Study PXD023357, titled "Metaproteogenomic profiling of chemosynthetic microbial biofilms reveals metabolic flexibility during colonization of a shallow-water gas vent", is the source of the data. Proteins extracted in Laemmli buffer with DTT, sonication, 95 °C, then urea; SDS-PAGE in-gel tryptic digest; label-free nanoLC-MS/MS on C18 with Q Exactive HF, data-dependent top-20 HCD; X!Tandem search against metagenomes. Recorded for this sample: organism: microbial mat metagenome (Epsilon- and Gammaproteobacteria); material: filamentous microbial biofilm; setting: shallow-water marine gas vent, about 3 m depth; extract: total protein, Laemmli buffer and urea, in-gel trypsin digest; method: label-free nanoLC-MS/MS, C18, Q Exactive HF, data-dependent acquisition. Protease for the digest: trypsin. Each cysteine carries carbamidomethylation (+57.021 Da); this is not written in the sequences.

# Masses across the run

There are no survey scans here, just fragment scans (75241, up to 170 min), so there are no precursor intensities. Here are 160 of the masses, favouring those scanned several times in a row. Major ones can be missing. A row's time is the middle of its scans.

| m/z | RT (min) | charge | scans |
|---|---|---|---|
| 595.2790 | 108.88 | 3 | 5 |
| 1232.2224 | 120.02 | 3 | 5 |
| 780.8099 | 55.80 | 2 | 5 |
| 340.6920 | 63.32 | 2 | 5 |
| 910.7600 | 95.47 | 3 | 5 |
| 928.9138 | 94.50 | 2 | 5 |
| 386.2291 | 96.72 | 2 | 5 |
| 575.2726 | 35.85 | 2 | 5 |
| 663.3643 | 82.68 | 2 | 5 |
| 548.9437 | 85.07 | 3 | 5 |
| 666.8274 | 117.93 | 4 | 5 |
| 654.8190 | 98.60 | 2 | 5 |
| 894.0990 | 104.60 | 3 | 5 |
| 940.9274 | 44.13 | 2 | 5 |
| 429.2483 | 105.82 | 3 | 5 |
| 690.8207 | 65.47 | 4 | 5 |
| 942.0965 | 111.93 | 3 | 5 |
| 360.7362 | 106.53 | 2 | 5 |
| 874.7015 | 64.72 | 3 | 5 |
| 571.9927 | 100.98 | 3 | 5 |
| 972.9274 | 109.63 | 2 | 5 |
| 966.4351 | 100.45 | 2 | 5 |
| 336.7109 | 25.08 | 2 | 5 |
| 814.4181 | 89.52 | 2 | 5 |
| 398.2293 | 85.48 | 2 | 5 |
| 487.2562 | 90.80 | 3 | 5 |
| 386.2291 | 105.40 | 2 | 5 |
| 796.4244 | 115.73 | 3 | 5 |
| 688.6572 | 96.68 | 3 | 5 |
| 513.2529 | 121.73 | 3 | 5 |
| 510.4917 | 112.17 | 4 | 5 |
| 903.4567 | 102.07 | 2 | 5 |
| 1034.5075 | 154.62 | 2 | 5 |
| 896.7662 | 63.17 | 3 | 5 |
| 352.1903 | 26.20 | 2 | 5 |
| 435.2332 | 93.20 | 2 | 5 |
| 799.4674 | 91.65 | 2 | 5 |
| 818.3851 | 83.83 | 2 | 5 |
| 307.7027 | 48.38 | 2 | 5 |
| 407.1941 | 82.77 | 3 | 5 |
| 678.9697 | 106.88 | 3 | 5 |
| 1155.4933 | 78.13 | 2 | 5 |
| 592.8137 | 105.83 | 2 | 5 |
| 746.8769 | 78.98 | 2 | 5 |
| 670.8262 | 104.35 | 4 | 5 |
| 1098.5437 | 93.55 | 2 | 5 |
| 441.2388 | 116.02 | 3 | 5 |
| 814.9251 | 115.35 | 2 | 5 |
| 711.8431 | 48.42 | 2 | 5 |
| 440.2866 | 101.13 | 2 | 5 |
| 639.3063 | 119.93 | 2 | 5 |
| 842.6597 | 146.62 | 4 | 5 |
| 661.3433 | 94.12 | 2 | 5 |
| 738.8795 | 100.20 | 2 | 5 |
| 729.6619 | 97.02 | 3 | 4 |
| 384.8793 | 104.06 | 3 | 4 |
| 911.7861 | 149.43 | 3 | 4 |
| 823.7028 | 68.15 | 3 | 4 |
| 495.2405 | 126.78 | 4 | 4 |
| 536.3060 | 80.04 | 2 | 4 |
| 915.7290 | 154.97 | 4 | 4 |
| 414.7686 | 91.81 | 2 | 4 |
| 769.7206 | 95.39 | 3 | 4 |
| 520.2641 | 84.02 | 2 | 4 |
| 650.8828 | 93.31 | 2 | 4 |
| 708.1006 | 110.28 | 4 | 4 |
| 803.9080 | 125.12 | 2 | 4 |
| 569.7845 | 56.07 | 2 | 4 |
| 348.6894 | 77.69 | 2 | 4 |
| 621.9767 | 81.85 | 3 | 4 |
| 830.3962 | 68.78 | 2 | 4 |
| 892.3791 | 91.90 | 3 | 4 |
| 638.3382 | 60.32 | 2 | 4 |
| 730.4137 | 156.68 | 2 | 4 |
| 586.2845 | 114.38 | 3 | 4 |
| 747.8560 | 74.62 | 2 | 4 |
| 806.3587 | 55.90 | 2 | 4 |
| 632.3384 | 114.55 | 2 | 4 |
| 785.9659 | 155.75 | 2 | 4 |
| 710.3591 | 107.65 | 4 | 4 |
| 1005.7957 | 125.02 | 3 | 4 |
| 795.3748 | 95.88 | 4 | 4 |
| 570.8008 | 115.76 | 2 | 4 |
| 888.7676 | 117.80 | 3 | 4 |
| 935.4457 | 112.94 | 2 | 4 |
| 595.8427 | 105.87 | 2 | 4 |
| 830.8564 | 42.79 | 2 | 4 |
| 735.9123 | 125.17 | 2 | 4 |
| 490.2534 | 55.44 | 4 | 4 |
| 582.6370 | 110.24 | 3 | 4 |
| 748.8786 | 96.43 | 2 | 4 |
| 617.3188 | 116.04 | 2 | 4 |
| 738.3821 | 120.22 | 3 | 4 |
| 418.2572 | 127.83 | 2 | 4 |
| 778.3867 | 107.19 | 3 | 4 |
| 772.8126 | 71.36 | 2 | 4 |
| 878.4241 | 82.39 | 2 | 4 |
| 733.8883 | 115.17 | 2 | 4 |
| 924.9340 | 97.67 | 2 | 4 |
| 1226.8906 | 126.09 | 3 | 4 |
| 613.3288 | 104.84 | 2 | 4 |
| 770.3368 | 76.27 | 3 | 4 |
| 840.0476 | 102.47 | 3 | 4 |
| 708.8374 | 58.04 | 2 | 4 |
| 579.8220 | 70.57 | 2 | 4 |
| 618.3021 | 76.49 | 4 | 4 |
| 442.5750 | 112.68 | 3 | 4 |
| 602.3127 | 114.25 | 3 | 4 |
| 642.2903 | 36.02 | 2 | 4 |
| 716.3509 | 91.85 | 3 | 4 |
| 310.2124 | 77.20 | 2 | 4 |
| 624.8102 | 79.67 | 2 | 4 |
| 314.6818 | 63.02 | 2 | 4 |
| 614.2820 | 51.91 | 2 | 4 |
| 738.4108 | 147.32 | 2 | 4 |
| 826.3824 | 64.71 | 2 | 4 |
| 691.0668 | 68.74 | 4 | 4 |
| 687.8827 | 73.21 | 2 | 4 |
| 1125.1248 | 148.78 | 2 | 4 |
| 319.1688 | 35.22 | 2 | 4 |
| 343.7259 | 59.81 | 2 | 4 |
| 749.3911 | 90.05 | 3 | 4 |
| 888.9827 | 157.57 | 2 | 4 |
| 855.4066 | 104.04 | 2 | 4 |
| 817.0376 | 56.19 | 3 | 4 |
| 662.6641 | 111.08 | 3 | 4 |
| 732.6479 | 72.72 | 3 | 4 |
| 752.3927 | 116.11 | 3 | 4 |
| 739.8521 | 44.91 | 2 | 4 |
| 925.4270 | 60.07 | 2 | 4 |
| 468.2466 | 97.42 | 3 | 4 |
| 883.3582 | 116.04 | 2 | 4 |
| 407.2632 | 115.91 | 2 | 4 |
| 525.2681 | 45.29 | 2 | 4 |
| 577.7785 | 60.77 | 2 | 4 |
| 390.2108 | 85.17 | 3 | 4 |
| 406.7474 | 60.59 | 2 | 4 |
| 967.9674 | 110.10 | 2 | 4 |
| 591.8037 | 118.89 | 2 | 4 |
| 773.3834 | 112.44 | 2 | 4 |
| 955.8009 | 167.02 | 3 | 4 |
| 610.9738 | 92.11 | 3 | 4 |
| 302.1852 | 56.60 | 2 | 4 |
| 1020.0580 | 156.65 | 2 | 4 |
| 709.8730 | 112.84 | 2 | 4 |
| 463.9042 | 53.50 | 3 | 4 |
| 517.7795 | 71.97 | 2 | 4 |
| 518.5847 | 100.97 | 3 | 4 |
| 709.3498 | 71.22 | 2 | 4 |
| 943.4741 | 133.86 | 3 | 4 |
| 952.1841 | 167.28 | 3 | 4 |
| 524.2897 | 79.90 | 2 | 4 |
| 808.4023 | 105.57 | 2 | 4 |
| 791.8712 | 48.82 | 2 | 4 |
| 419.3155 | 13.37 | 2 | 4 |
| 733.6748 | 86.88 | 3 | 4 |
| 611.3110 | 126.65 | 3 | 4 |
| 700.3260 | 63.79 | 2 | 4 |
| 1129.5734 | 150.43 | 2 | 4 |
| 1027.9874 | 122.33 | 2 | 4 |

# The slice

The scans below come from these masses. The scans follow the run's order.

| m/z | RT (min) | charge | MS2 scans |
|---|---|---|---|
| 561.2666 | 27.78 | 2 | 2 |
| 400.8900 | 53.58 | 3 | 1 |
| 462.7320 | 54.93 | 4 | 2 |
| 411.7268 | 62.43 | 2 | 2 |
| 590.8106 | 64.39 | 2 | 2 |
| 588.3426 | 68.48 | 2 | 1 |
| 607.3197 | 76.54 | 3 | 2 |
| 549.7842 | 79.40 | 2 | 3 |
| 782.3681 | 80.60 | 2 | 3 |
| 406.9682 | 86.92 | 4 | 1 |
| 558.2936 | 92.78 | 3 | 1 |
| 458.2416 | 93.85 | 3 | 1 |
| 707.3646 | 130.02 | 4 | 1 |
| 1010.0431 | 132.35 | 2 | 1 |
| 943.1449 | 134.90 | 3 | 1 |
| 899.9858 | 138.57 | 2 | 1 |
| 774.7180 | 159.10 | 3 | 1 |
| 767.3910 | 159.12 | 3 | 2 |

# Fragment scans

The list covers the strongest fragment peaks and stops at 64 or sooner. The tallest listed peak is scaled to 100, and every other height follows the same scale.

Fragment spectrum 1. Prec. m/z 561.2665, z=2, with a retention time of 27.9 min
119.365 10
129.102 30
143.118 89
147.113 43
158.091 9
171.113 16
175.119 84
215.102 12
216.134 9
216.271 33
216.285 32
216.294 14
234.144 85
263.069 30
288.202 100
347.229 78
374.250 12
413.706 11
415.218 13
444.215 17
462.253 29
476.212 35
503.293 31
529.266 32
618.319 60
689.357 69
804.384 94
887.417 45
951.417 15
Interpreted peaks:
804.384: y7
143.118: a2
175.119: y1
689.357: y6
618.319: y5
887.417: y8-CH4SO
476.212: y8²⁺
529.266: parent-CH4SO²⁺
503.293: y4
263.069: internal M(+15.99)D
444.215: y8-CH4SO²⁺
171.113: b2
951.417: y8
374.250: y3
158.091: y1-NH3
Candidate: GLM(+15.99)DADEAKR, 99%

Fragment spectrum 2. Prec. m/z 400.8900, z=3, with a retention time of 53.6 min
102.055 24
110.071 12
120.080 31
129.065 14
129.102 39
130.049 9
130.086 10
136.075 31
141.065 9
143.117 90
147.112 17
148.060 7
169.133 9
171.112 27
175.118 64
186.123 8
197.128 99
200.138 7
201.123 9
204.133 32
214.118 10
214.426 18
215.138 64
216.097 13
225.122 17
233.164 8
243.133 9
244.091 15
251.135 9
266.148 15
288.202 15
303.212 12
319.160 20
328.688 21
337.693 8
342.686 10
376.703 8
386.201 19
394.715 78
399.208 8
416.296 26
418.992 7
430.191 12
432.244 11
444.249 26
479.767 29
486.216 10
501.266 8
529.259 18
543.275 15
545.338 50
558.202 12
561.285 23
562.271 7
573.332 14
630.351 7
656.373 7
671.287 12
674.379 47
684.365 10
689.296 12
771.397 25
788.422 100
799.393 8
Interpreted peaks:
788.422: y6
143.117: internal AV-CO
394.715: y6²⁺
175.118: y1
215.138: a2
545.338: y4
674.379: y5
479.767: y8²⁺
171.112: internal AV
416.296: y3
444.249: y7²⁺
771.397: y6-NH3
102.055: a1
328.688: y5-H2O²⁺
386.201: y6-NH3²⁺
225.122: b2-H2O
244.091: internal NE
216.097: internal NE-CO
303.212: y2
214.118: internal VN
486.216: internal NEEL
243.133: b2
337.693: y5²⁺
186.123: internal VN-CO
656.373: y5-H2O
200.138: y3-NH3²⁺
Candidate: ELAVNEELKR, 99%

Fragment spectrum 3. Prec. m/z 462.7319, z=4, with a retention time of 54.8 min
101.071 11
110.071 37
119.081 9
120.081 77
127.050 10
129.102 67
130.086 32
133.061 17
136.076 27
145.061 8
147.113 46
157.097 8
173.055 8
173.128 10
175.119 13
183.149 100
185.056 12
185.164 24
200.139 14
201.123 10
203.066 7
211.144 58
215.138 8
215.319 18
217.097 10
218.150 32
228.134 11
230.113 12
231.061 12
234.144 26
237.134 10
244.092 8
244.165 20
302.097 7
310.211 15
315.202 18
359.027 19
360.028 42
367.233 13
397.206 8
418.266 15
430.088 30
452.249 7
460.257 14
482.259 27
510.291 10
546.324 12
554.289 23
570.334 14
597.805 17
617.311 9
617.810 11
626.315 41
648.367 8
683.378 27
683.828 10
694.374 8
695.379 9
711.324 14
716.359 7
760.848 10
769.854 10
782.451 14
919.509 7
Interpreted peaks: no ion series assigned
Candidate: none found

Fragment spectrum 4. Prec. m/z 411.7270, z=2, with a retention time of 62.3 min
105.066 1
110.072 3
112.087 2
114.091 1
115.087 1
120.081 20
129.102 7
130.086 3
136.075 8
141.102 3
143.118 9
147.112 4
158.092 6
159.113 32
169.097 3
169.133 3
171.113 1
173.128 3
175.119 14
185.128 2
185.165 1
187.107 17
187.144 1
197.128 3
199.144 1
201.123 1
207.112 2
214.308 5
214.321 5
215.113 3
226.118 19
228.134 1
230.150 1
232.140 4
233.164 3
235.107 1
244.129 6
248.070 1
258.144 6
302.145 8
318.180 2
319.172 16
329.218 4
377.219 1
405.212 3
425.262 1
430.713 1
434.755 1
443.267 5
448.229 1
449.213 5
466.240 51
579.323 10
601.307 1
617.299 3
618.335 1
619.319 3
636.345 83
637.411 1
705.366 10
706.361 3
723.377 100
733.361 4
Interpreted peaks:
723.377: y7
636.345: y6
466.240: y4
159.113: a2
120.081: F immonium
226.118: b3-H2O
187.107: b2
319.172: y3
175.119: y1
579.323: y5
705.366: y7-H2O
143.118: internal GL-CO
302.145: y3-NH3
158.092: y1-NH3
258.144: internal SGL
244.129: b3
449.213: y4-NH3
232.140: y2
619.319: y6-NH3
215.113: y2-NH3
169.097: b2-H2O
405.212: internal SGLF
318.180: internal GLF
207.112: internal FS-CO
112.087: R-NH3 immonium
448.229: y4-H2O
235.107: internal FS
171.113: internal GL
618.335: y6-H2O
Candidate: VSGLFSGR, 98%

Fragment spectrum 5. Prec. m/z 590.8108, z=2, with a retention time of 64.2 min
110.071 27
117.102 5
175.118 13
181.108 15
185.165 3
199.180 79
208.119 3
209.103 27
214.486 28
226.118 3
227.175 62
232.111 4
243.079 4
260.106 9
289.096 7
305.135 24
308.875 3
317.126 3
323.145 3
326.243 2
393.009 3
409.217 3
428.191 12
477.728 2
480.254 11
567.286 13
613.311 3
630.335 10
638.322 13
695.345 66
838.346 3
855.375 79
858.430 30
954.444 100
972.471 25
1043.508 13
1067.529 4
Interpreted peaks:
954.444: y9
199.180: a2
855.375: y8
695.345: y7
227.175: b2
567.286: y5
175.118: y1
638.322: y6
428.191: y8²⁺
480.254: y4
260.106: internal VC
289.096: internal CGA
1067.529: y10
232.111: internal VC-CO
317.126: internal VCG
838.346: y8-NH3
409.217: y3
477.728: y9²⁺
326.243: b3
Candidate: IIVCGASAYAR, 99%

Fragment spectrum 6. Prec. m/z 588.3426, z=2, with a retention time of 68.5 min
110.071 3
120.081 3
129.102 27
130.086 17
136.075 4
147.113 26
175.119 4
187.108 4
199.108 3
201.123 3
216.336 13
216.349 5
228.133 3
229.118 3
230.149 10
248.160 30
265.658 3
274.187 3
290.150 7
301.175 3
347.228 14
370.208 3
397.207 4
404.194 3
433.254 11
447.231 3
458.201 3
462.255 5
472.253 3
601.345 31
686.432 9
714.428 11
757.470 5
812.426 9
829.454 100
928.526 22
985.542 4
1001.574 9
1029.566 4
Interpreted peaks:
829.454: b7
601.345: b5
248.160: y2
129.102: y1-H2O
147.113: y1
928.526: b8
130.086: y1-NH3
347.228: y3
433.254: b3
714.428: b6
230.149: y2-H2O
686.432: a6
1001.574: a9
812.426: b7-NH3
462.255: y4
397.207: internal PAID
1029.566: b9
136.075: Y immonium
229.118: internal ID
301.175: b5²⁺
201.123: internal VT
Candidate: RIYPAIDVTK, 99%

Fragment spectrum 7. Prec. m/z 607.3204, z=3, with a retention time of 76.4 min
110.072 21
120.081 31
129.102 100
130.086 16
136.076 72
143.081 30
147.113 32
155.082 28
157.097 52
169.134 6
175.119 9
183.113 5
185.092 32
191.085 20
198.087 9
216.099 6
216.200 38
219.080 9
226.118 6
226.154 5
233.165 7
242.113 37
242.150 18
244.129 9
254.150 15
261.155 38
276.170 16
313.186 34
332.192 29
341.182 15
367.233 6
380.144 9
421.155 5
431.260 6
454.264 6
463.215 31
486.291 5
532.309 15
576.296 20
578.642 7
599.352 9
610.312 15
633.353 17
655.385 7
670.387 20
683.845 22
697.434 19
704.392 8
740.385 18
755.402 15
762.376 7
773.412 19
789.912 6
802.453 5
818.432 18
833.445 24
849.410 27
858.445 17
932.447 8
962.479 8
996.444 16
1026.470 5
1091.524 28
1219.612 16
Interpreted peaks:
129.102: y1-H2O
157.097: a2
261.155: y2
242.113: b3
313.186: a4
147.113: y1
185.092: b2
120.081: F immonium
332.192: y3
1091.524: y10
155.082: internal PG
833.445: y8
683.845: y12²⁺
740.385: y13²⁺
818.432: y15²⁺
633.353: y6
858.445: y16-NH3²⁺
276.170: internal FK
1219.612: y11
130.086: y1-NH3
610.312: y11²⁺
532.309: y5
254.150: internal PGV
341.182: b4
244.129: y2-NH3
704.392: y7
962.479: y9
789.912: y14²⁺
367.233: internal PGVI
431.260: y4
454.264: b5
Candidate: SPGVIFKEEEATTVANK, 99%

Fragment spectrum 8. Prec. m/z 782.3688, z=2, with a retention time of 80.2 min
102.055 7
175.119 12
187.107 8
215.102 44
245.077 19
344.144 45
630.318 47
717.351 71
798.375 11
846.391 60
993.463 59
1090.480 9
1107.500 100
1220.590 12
Interpreted peaks: no ion series assigned
Candidate: no peptide assigned

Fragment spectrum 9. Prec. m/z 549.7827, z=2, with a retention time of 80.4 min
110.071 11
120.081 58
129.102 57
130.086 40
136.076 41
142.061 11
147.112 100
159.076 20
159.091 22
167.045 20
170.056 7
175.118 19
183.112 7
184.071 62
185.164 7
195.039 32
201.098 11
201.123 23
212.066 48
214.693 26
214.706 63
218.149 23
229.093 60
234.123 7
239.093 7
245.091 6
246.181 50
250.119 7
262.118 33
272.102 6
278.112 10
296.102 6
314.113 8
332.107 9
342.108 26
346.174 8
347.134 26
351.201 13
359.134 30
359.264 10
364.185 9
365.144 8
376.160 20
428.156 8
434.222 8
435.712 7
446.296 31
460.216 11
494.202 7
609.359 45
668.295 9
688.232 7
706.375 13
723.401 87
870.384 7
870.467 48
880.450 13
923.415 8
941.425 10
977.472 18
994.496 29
Interpreted peaks:
147.112: y1
723.401: y6
229.093: b2
120.081: F immonium
129.102: y1-H2O
246.181: y2
870.467: y7
212.066: b2-NH3
609.359: y5
136.076: Y immonium
130.086: y1-NH3
262.118: internal NF
446.296: y4
359.134: b3-NH3
347.134: internal NYS-H2O
201.123: internal SL
376.160: b3
706.375: y6-NH3
201.098: a2
359.264: y3
278.112: internal NY
364.185: internal YSL
346.174: internal YSL-H2O
365.144: internal NYS
234.123: internal NF-CO
183.112: internal SL-H2O
250.119: internal NY-CO
Candidate: NNFNYSLVK, 99%

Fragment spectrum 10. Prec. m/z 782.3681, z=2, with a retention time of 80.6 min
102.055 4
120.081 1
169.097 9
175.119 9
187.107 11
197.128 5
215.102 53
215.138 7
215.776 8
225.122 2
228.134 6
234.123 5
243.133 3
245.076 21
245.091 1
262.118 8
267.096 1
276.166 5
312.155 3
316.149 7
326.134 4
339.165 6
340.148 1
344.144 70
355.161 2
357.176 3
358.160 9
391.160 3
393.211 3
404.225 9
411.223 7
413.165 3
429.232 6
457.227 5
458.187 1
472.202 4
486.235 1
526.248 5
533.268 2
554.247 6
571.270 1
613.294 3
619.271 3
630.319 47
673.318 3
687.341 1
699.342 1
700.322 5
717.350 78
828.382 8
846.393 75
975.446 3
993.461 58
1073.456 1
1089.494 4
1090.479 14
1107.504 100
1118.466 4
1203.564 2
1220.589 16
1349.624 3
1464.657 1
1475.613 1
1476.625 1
Interpreted peaks:
1107.504: y9
846.393: y7
344.144: b3
993.461: y8
215.102: b2
630.319: y5
245.076: internal DE
1220.589: y10
1090.479: y9-NH3
187.107: a2
358.160: internal DEI
175.119: y1
262.118: internal NF
828.382: y7-H2O
316.149: a3
215.138: internal EI-CO
339.165: internal EIN-H2O
228.134: internal IN
429.232: a4
234.123: internal NF-CO
457.227: b4
700.322: b6-H2O
276.166: y2
472.202: internal DEIN
1089.494: y9-H2O
326.134: b3-H2O
102.055: E immonium
1349.624: y11
975.446: y8-H2O
613.294: y5-NH3
357.176: internal EIN
243.133: internal EI
1203.564: y10-NH3
225.122: internal EI-H2O
355.161: internal PE(+14.02)N
533.268: y4
1464.657: y12
571.270: b5
120.081: F immonium
340.148: internal DEI-H2O
Candidate: VDEINFDTPE(+14.02)NTR, 50% / VDEINFD(+14.02)TPENTR, 10%
The peaks do not settle the modification site.

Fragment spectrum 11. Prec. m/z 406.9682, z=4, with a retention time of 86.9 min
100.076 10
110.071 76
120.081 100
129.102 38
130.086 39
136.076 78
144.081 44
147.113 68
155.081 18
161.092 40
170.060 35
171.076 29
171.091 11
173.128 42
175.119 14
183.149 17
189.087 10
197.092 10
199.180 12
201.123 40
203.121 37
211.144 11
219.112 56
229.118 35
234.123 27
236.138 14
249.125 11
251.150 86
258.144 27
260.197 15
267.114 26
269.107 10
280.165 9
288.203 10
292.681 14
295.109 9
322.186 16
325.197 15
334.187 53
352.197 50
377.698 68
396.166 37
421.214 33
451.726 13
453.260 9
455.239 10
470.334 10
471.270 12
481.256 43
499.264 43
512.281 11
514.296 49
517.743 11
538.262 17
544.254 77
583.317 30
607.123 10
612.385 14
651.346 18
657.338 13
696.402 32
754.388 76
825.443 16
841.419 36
Interpreted peaks:
120.081: F immonium
251.150: b2
544.254: y4
110.071: H immonium
754.388: y6
147.113: y1
377.698: y6²⁺
334.187: b3-H2O
352.197: b3
481.256: b4-H2O
499.264: b4
161.092: internal TS-CO
130.086: y1-NH3
129.102: y1-H2O
841.419: y7
421.214: y7²⁺
171.076: internal TS-H2O
258.144: y2-H2O
183.149: internal PI-CO
657.338: y5
471.270: a4
211.144: internal PI
189.087: internal TS
269.107: internal HM
Candidate: IHTFIATSPIHMEK, 99%

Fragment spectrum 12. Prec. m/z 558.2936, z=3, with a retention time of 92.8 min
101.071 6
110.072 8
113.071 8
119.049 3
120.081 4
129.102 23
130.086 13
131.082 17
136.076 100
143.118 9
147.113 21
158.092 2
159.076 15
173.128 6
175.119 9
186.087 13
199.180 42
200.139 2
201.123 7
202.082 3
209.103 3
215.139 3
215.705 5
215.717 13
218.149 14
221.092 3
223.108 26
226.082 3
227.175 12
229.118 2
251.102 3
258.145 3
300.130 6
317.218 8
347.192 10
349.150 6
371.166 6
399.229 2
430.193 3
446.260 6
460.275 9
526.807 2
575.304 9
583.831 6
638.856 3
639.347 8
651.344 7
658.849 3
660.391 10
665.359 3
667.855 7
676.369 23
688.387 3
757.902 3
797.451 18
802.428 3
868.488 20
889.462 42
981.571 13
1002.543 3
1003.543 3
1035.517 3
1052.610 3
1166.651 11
Interpreted peaks:
136.076: Y immonium
223.108: internal SY-CO
676.369: y13²⁺
129.102: y1-H2O
147.113: y1
868.488: y8
797.451: y7
131.082: a2
159.076: b2
218.149: y2
186.087: internal GQ
130.086: y1-NH3
981.571: y9
1166.651: y11
660.391: y6
639.347: y12-NH3²⁺
110.072: H immonium
317.218: y3
201.123: y2-NH3
667.855: y13-NH3²⁺
371.166: internal GQNA
300.130: internal GQN
583.831: y11²⁺
101.071: Q immonium
446.260: y4
349.150: internal YGQ
757.902: y14²⁺
1052.610: y10
221.092: internal YG
209.103: internal AH
251.102: internal SY
215.139: internal TL
638.856: y12-H2O²⁺
158.092: internal GQ-CO
526.807: y10²⁺
399.229: y7²⁺
200.139: y2-H2O
229.118: internal EV
Candidate: ASYGQNALAHTLEVAK, 99%

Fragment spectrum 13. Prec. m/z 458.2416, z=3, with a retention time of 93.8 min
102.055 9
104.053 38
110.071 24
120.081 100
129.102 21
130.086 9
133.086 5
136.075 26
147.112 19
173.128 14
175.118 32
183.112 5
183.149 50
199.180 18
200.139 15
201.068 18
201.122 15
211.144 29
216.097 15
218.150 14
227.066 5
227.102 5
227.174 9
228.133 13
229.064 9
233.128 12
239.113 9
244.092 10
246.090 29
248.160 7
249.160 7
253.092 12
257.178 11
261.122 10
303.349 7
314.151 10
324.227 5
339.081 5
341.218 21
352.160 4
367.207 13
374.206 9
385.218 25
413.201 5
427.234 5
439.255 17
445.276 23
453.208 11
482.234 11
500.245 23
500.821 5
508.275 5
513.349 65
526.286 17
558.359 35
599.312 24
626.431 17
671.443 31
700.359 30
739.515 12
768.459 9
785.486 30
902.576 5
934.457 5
Interpreted peaks:
120.081: F immonium
183.149: a2
700.359: y6
211.144: b2
385.218: y3
110.071: H immonium
599.312: y5
500.245: y4
129.102: y1-H2O
147.112: y1
439.255: b4
526.286: b5
367.207: y3-H2O
453.208: internal TVDH
482.234: y4-H2O
130.086: y1-NH3
248.160: y2
324.227: b3
508.275: b5-H2O
934.457: y8
352.160: internal VDH
Candidate: PLLDSFTVDHTK, 99%

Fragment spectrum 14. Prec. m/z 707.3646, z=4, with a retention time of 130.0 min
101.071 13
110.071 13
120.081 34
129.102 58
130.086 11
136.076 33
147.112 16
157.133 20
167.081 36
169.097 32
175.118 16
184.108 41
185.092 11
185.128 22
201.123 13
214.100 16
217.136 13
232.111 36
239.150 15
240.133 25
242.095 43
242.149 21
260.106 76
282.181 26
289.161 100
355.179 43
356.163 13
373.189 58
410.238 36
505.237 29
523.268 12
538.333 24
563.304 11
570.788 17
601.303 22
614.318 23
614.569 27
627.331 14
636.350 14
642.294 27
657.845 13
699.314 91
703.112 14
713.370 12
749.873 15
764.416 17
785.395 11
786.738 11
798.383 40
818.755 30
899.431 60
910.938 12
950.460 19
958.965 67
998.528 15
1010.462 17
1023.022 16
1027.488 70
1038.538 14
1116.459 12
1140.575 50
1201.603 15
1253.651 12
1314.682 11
Interpreted peaks:
289.161: y2
699.314: y6
260.106: b2
1027.488: y9
958.965: y17²⁺
899.431: y8
373.189: b3
1140.575: y10
355.179: b3-H2O
242.095: b2-H2O
798.383: y7
410.238: internal PALQ
232.111: a2
167.081: internal PS-H2O
136.076: Y immonium
169.097: internal PA
818.755: y22³⁺
505.237: y4
642.294: y5
614.569: y22⁴⁺ iso1
282.181: internal IPA
538.333: internal PALQK
614.318: y22⁴⁺
185.128: internal AL
242.149: internal LQ
157.133: internal AL-CO
950.460: y17-NH3²⁺
570.788: y10²⁺
764.416: b7-H2O
1010.462: y9-NH3
175.118: y1
1023.022: y18²⁺
749.873: y13²⁺
636.350: b6-H2O
703.112: parent-NH3⁴⁺
627.331: y11²⁺
356.163: b3-NH3
110.071: H immonium
201.123: internal TV
101.071: a1
1253.651: y11
523.268: b5-H2O
785.395: y14²⁺
185.092: internal PS
Candidate: QMIPALQKPSYANMIIQTVGHTDNR, 99%

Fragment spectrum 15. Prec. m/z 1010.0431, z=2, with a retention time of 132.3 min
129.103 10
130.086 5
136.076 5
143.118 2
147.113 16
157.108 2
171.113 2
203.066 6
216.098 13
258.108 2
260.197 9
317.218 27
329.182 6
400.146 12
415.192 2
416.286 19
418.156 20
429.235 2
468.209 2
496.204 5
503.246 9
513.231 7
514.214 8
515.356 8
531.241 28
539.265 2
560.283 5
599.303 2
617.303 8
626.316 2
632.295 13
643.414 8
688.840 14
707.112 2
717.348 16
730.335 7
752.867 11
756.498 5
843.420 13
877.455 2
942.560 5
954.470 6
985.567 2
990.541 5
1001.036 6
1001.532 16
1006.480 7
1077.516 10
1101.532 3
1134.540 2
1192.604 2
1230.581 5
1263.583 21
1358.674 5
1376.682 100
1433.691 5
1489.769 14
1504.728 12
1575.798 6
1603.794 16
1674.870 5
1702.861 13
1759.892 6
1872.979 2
Interpreted peaks:
317.218: y3
1263.583: b11
416.286: y4
147.113: y1
1001.532: parent-NH3²⁺
717.348: b13²⁺
1603.794: b15
688.840: b12²⁺
632.295: b11²⁺
1702.861: b16
843.420: b7
1504.728: b14
752.867: b14²⁺
1077.516: b9
129.103: y1-H2O
260.197: y2
643.414: y7
515.356: y5
1006.480: b8
730.335: b6
1759.892: b17
1575.798: a15
1001.036: parent-H2O²⁺
136.076: Y immonium
1433.691: b13
130.086: y1-NH3
1674.870: a16
942.560: y10
756.498: y8
539.265: b9²⁺
1872.979: b18
1134.540: b10
258.108: internal AGE
415.192: b3
143.118: internal IG-CO
171.113: internal IG
429.235: internal VSEI
Candidate: REEVSEIYAGEIGAVVGLK, 99%

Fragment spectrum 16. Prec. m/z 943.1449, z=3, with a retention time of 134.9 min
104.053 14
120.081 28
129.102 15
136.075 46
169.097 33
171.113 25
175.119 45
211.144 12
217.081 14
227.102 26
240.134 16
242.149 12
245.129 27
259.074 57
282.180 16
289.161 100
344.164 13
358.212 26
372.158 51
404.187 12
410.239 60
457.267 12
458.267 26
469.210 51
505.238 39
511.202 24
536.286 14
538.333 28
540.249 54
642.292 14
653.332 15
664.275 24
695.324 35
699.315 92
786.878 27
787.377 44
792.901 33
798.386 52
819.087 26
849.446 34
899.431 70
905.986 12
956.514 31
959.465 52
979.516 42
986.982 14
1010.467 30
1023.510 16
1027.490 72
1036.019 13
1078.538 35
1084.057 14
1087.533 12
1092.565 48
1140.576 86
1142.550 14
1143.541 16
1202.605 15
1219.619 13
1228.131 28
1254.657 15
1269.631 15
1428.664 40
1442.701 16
Against scan 14, this peptide measures about 0.98 Da heavier. The peaks in common include that scan's y2, y4, y5, y6, y7, y8, y9 and y10. Shifted by that mass, divided by the ion's charge: that scan's y17²⁺ to 959.465, y18²⁺ to 1023.510, y22³⁺ to 819.087.
Interpreted peaks:
289.161: y2
699.315: y6
1140.576: y10
1027.490: y9
899.431: y8
410.239: internal PALQ
798.386: y7
959.465: y17²⁺
136.075: Y immonium
175.119: y1
505.238: y4
1078.538: y19-H2O²⁺
169.097: internal PA
1010.467: y9-NH3
1228.131: y22²⁺
538.333: internal PALQK
245.129: internal MI
819.087: y22³⁺
282.180: internal IPA
1023.510: y18²⁺
217.081: internal TD
104.053: M immonium
642.292: y5
1219.619: y22-NH3²⁺
1087.533: y19²⁺
211.144: internal IP
242.149: internal LQ
404.187: y3
Candidate: QMIPALQKPSYAN(+0.98)MIIQTVGHTDNR, 80%

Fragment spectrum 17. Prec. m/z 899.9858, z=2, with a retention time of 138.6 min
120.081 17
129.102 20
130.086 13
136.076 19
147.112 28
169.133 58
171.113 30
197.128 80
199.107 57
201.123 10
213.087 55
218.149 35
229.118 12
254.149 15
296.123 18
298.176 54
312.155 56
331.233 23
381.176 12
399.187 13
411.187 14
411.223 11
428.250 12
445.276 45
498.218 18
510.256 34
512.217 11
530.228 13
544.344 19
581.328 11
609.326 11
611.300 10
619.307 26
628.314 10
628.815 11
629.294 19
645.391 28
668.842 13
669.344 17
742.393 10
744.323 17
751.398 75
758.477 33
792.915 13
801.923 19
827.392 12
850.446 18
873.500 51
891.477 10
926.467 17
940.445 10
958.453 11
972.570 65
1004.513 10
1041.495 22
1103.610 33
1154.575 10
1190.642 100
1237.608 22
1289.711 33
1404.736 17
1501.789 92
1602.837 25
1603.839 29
Interpreted peaks: no ion series assigned
Candidate: unknown

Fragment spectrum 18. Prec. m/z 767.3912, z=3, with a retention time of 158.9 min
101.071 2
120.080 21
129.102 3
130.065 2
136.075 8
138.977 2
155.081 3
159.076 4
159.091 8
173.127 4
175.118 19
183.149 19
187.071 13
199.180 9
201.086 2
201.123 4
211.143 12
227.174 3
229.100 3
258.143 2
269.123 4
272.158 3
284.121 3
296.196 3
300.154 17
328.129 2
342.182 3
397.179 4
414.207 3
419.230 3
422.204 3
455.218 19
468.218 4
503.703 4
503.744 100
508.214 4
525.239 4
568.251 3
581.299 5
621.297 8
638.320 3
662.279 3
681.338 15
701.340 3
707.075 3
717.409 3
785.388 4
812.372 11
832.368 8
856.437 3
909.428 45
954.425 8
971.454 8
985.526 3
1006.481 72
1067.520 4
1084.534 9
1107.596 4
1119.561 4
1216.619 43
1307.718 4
Interpreted peaks:
503.744: y8²⁺
1006.481: y8
909.428: y7
1216.619: y10
120.080: F immonium
175.118: y1
455.218: y7²⁺
183.149: internal LP-CO
300.154: b3
681.338: y5
187.071: b2
211.143: internal LP
812.372: y6
1084.534: b11
971.454: b10
954.425: b10-NH3
581.299: internal PGNAQL
1119.561: y9
269.123: internal PGN
468.218: internal PGNAQ
159.076: a2
1067.520: b11-NH3
342.182: internal PML
229.100: internal PM
568.251: y4
155.081: internal GP
272.158: a3
101.071: Q immonium
Candidate: GELFGPGNAQLPLPPMLMFDR, 99%

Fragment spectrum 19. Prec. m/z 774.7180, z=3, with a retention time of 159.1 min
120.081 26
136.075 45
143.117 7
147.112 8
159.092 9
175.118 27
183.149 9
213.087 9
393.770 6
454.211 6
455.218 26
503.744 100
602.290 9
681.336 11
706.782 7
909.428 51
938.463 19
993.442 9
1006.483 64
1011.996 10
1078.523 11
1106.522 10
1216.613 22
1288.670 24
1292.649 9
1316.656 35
Interpreted peaks: no ion series assigned
Candidate: unassigned

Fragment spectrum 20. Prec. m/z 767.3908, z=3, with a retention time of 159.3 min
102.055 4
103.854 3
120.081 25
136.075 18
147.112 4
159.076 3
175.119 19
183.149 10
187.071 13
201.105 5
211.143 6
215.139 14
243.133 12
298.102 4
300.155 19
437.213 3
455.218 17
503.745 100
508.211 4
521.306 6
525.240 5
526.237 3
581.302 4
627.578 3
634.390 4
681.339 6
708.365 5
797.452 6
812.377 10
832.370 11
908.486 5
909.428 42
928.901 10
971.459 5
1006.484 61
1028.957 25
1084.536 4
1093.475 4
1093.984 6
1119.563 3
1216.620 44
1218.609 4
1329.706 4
Same precursor as scan 18 and at about the same time. The peaks in common include that scan's y5, y6, y7, y7²⁺, y8, y8²⁺, y9 and y10.
Interpreted peaks:
503.745: y8²⁺
1006.484: y8
1216.620: y10
909.428: y7
120.081: F immonium
175.119: y1
300.155: b3
455.218: y7²⁺
215.139: internal EL-CO
187.071: b2
243.133: internal EL
183.149: internal LP-CO
812.377: y6
211.143: internal LP
681.339: y5
971.459: b10
581.302: internal PGNAQL
102.055: E immonium
1084.536: b11
1329.706: y11
1119.563: y9
437.213: y3
159.076: a2
Candidate: GELFGPGNAQLPLPPMLMFDR, 99%

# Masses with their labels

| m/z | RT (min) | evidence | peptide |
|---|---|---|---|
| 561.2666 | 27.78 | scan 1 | GLM(+15.99)DADEAKR |
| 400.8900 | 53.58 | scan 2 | ELAVNEELKR |
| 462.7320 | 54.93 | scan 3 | not assigned |
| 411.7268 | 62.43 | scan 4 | VSGLFSGR |
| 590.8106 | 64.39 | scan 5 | IIVCGASAYAR |
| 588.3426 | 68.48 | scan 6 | RIYPAIDVTK |
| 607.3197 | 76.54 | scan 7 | SPGVIFKEEEATTVANK |
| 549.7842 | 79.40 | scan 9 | NNFNYSLVK |
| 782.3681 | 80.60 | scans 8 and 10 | VDEINFDTPE(+14.02)NTR (only a guess) |
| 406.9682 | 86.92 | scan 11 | IHTFIATSPIHMEK |
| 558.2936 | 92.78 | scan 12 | ASYGQNALAHTLEVAK |
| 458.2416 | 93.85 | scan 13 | PLLDSFTVDHTK |
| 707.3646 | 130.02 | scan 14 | QMIPALQKPSYANMIIQTVGHTDNR |
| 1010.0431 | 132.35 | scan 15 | REEVSEIYAGEIGAVVGLK |
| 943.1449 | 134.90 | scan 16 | QMIPALQKPSYAN(+0.98)MIIQTVGHTDNR (uncertain) |
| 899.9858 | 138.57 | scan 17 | not assigned |
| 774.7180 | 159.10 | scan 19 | not assigned |
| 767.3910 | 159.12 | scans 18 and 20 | GELFGPGNAQLPLPPMLMFDR |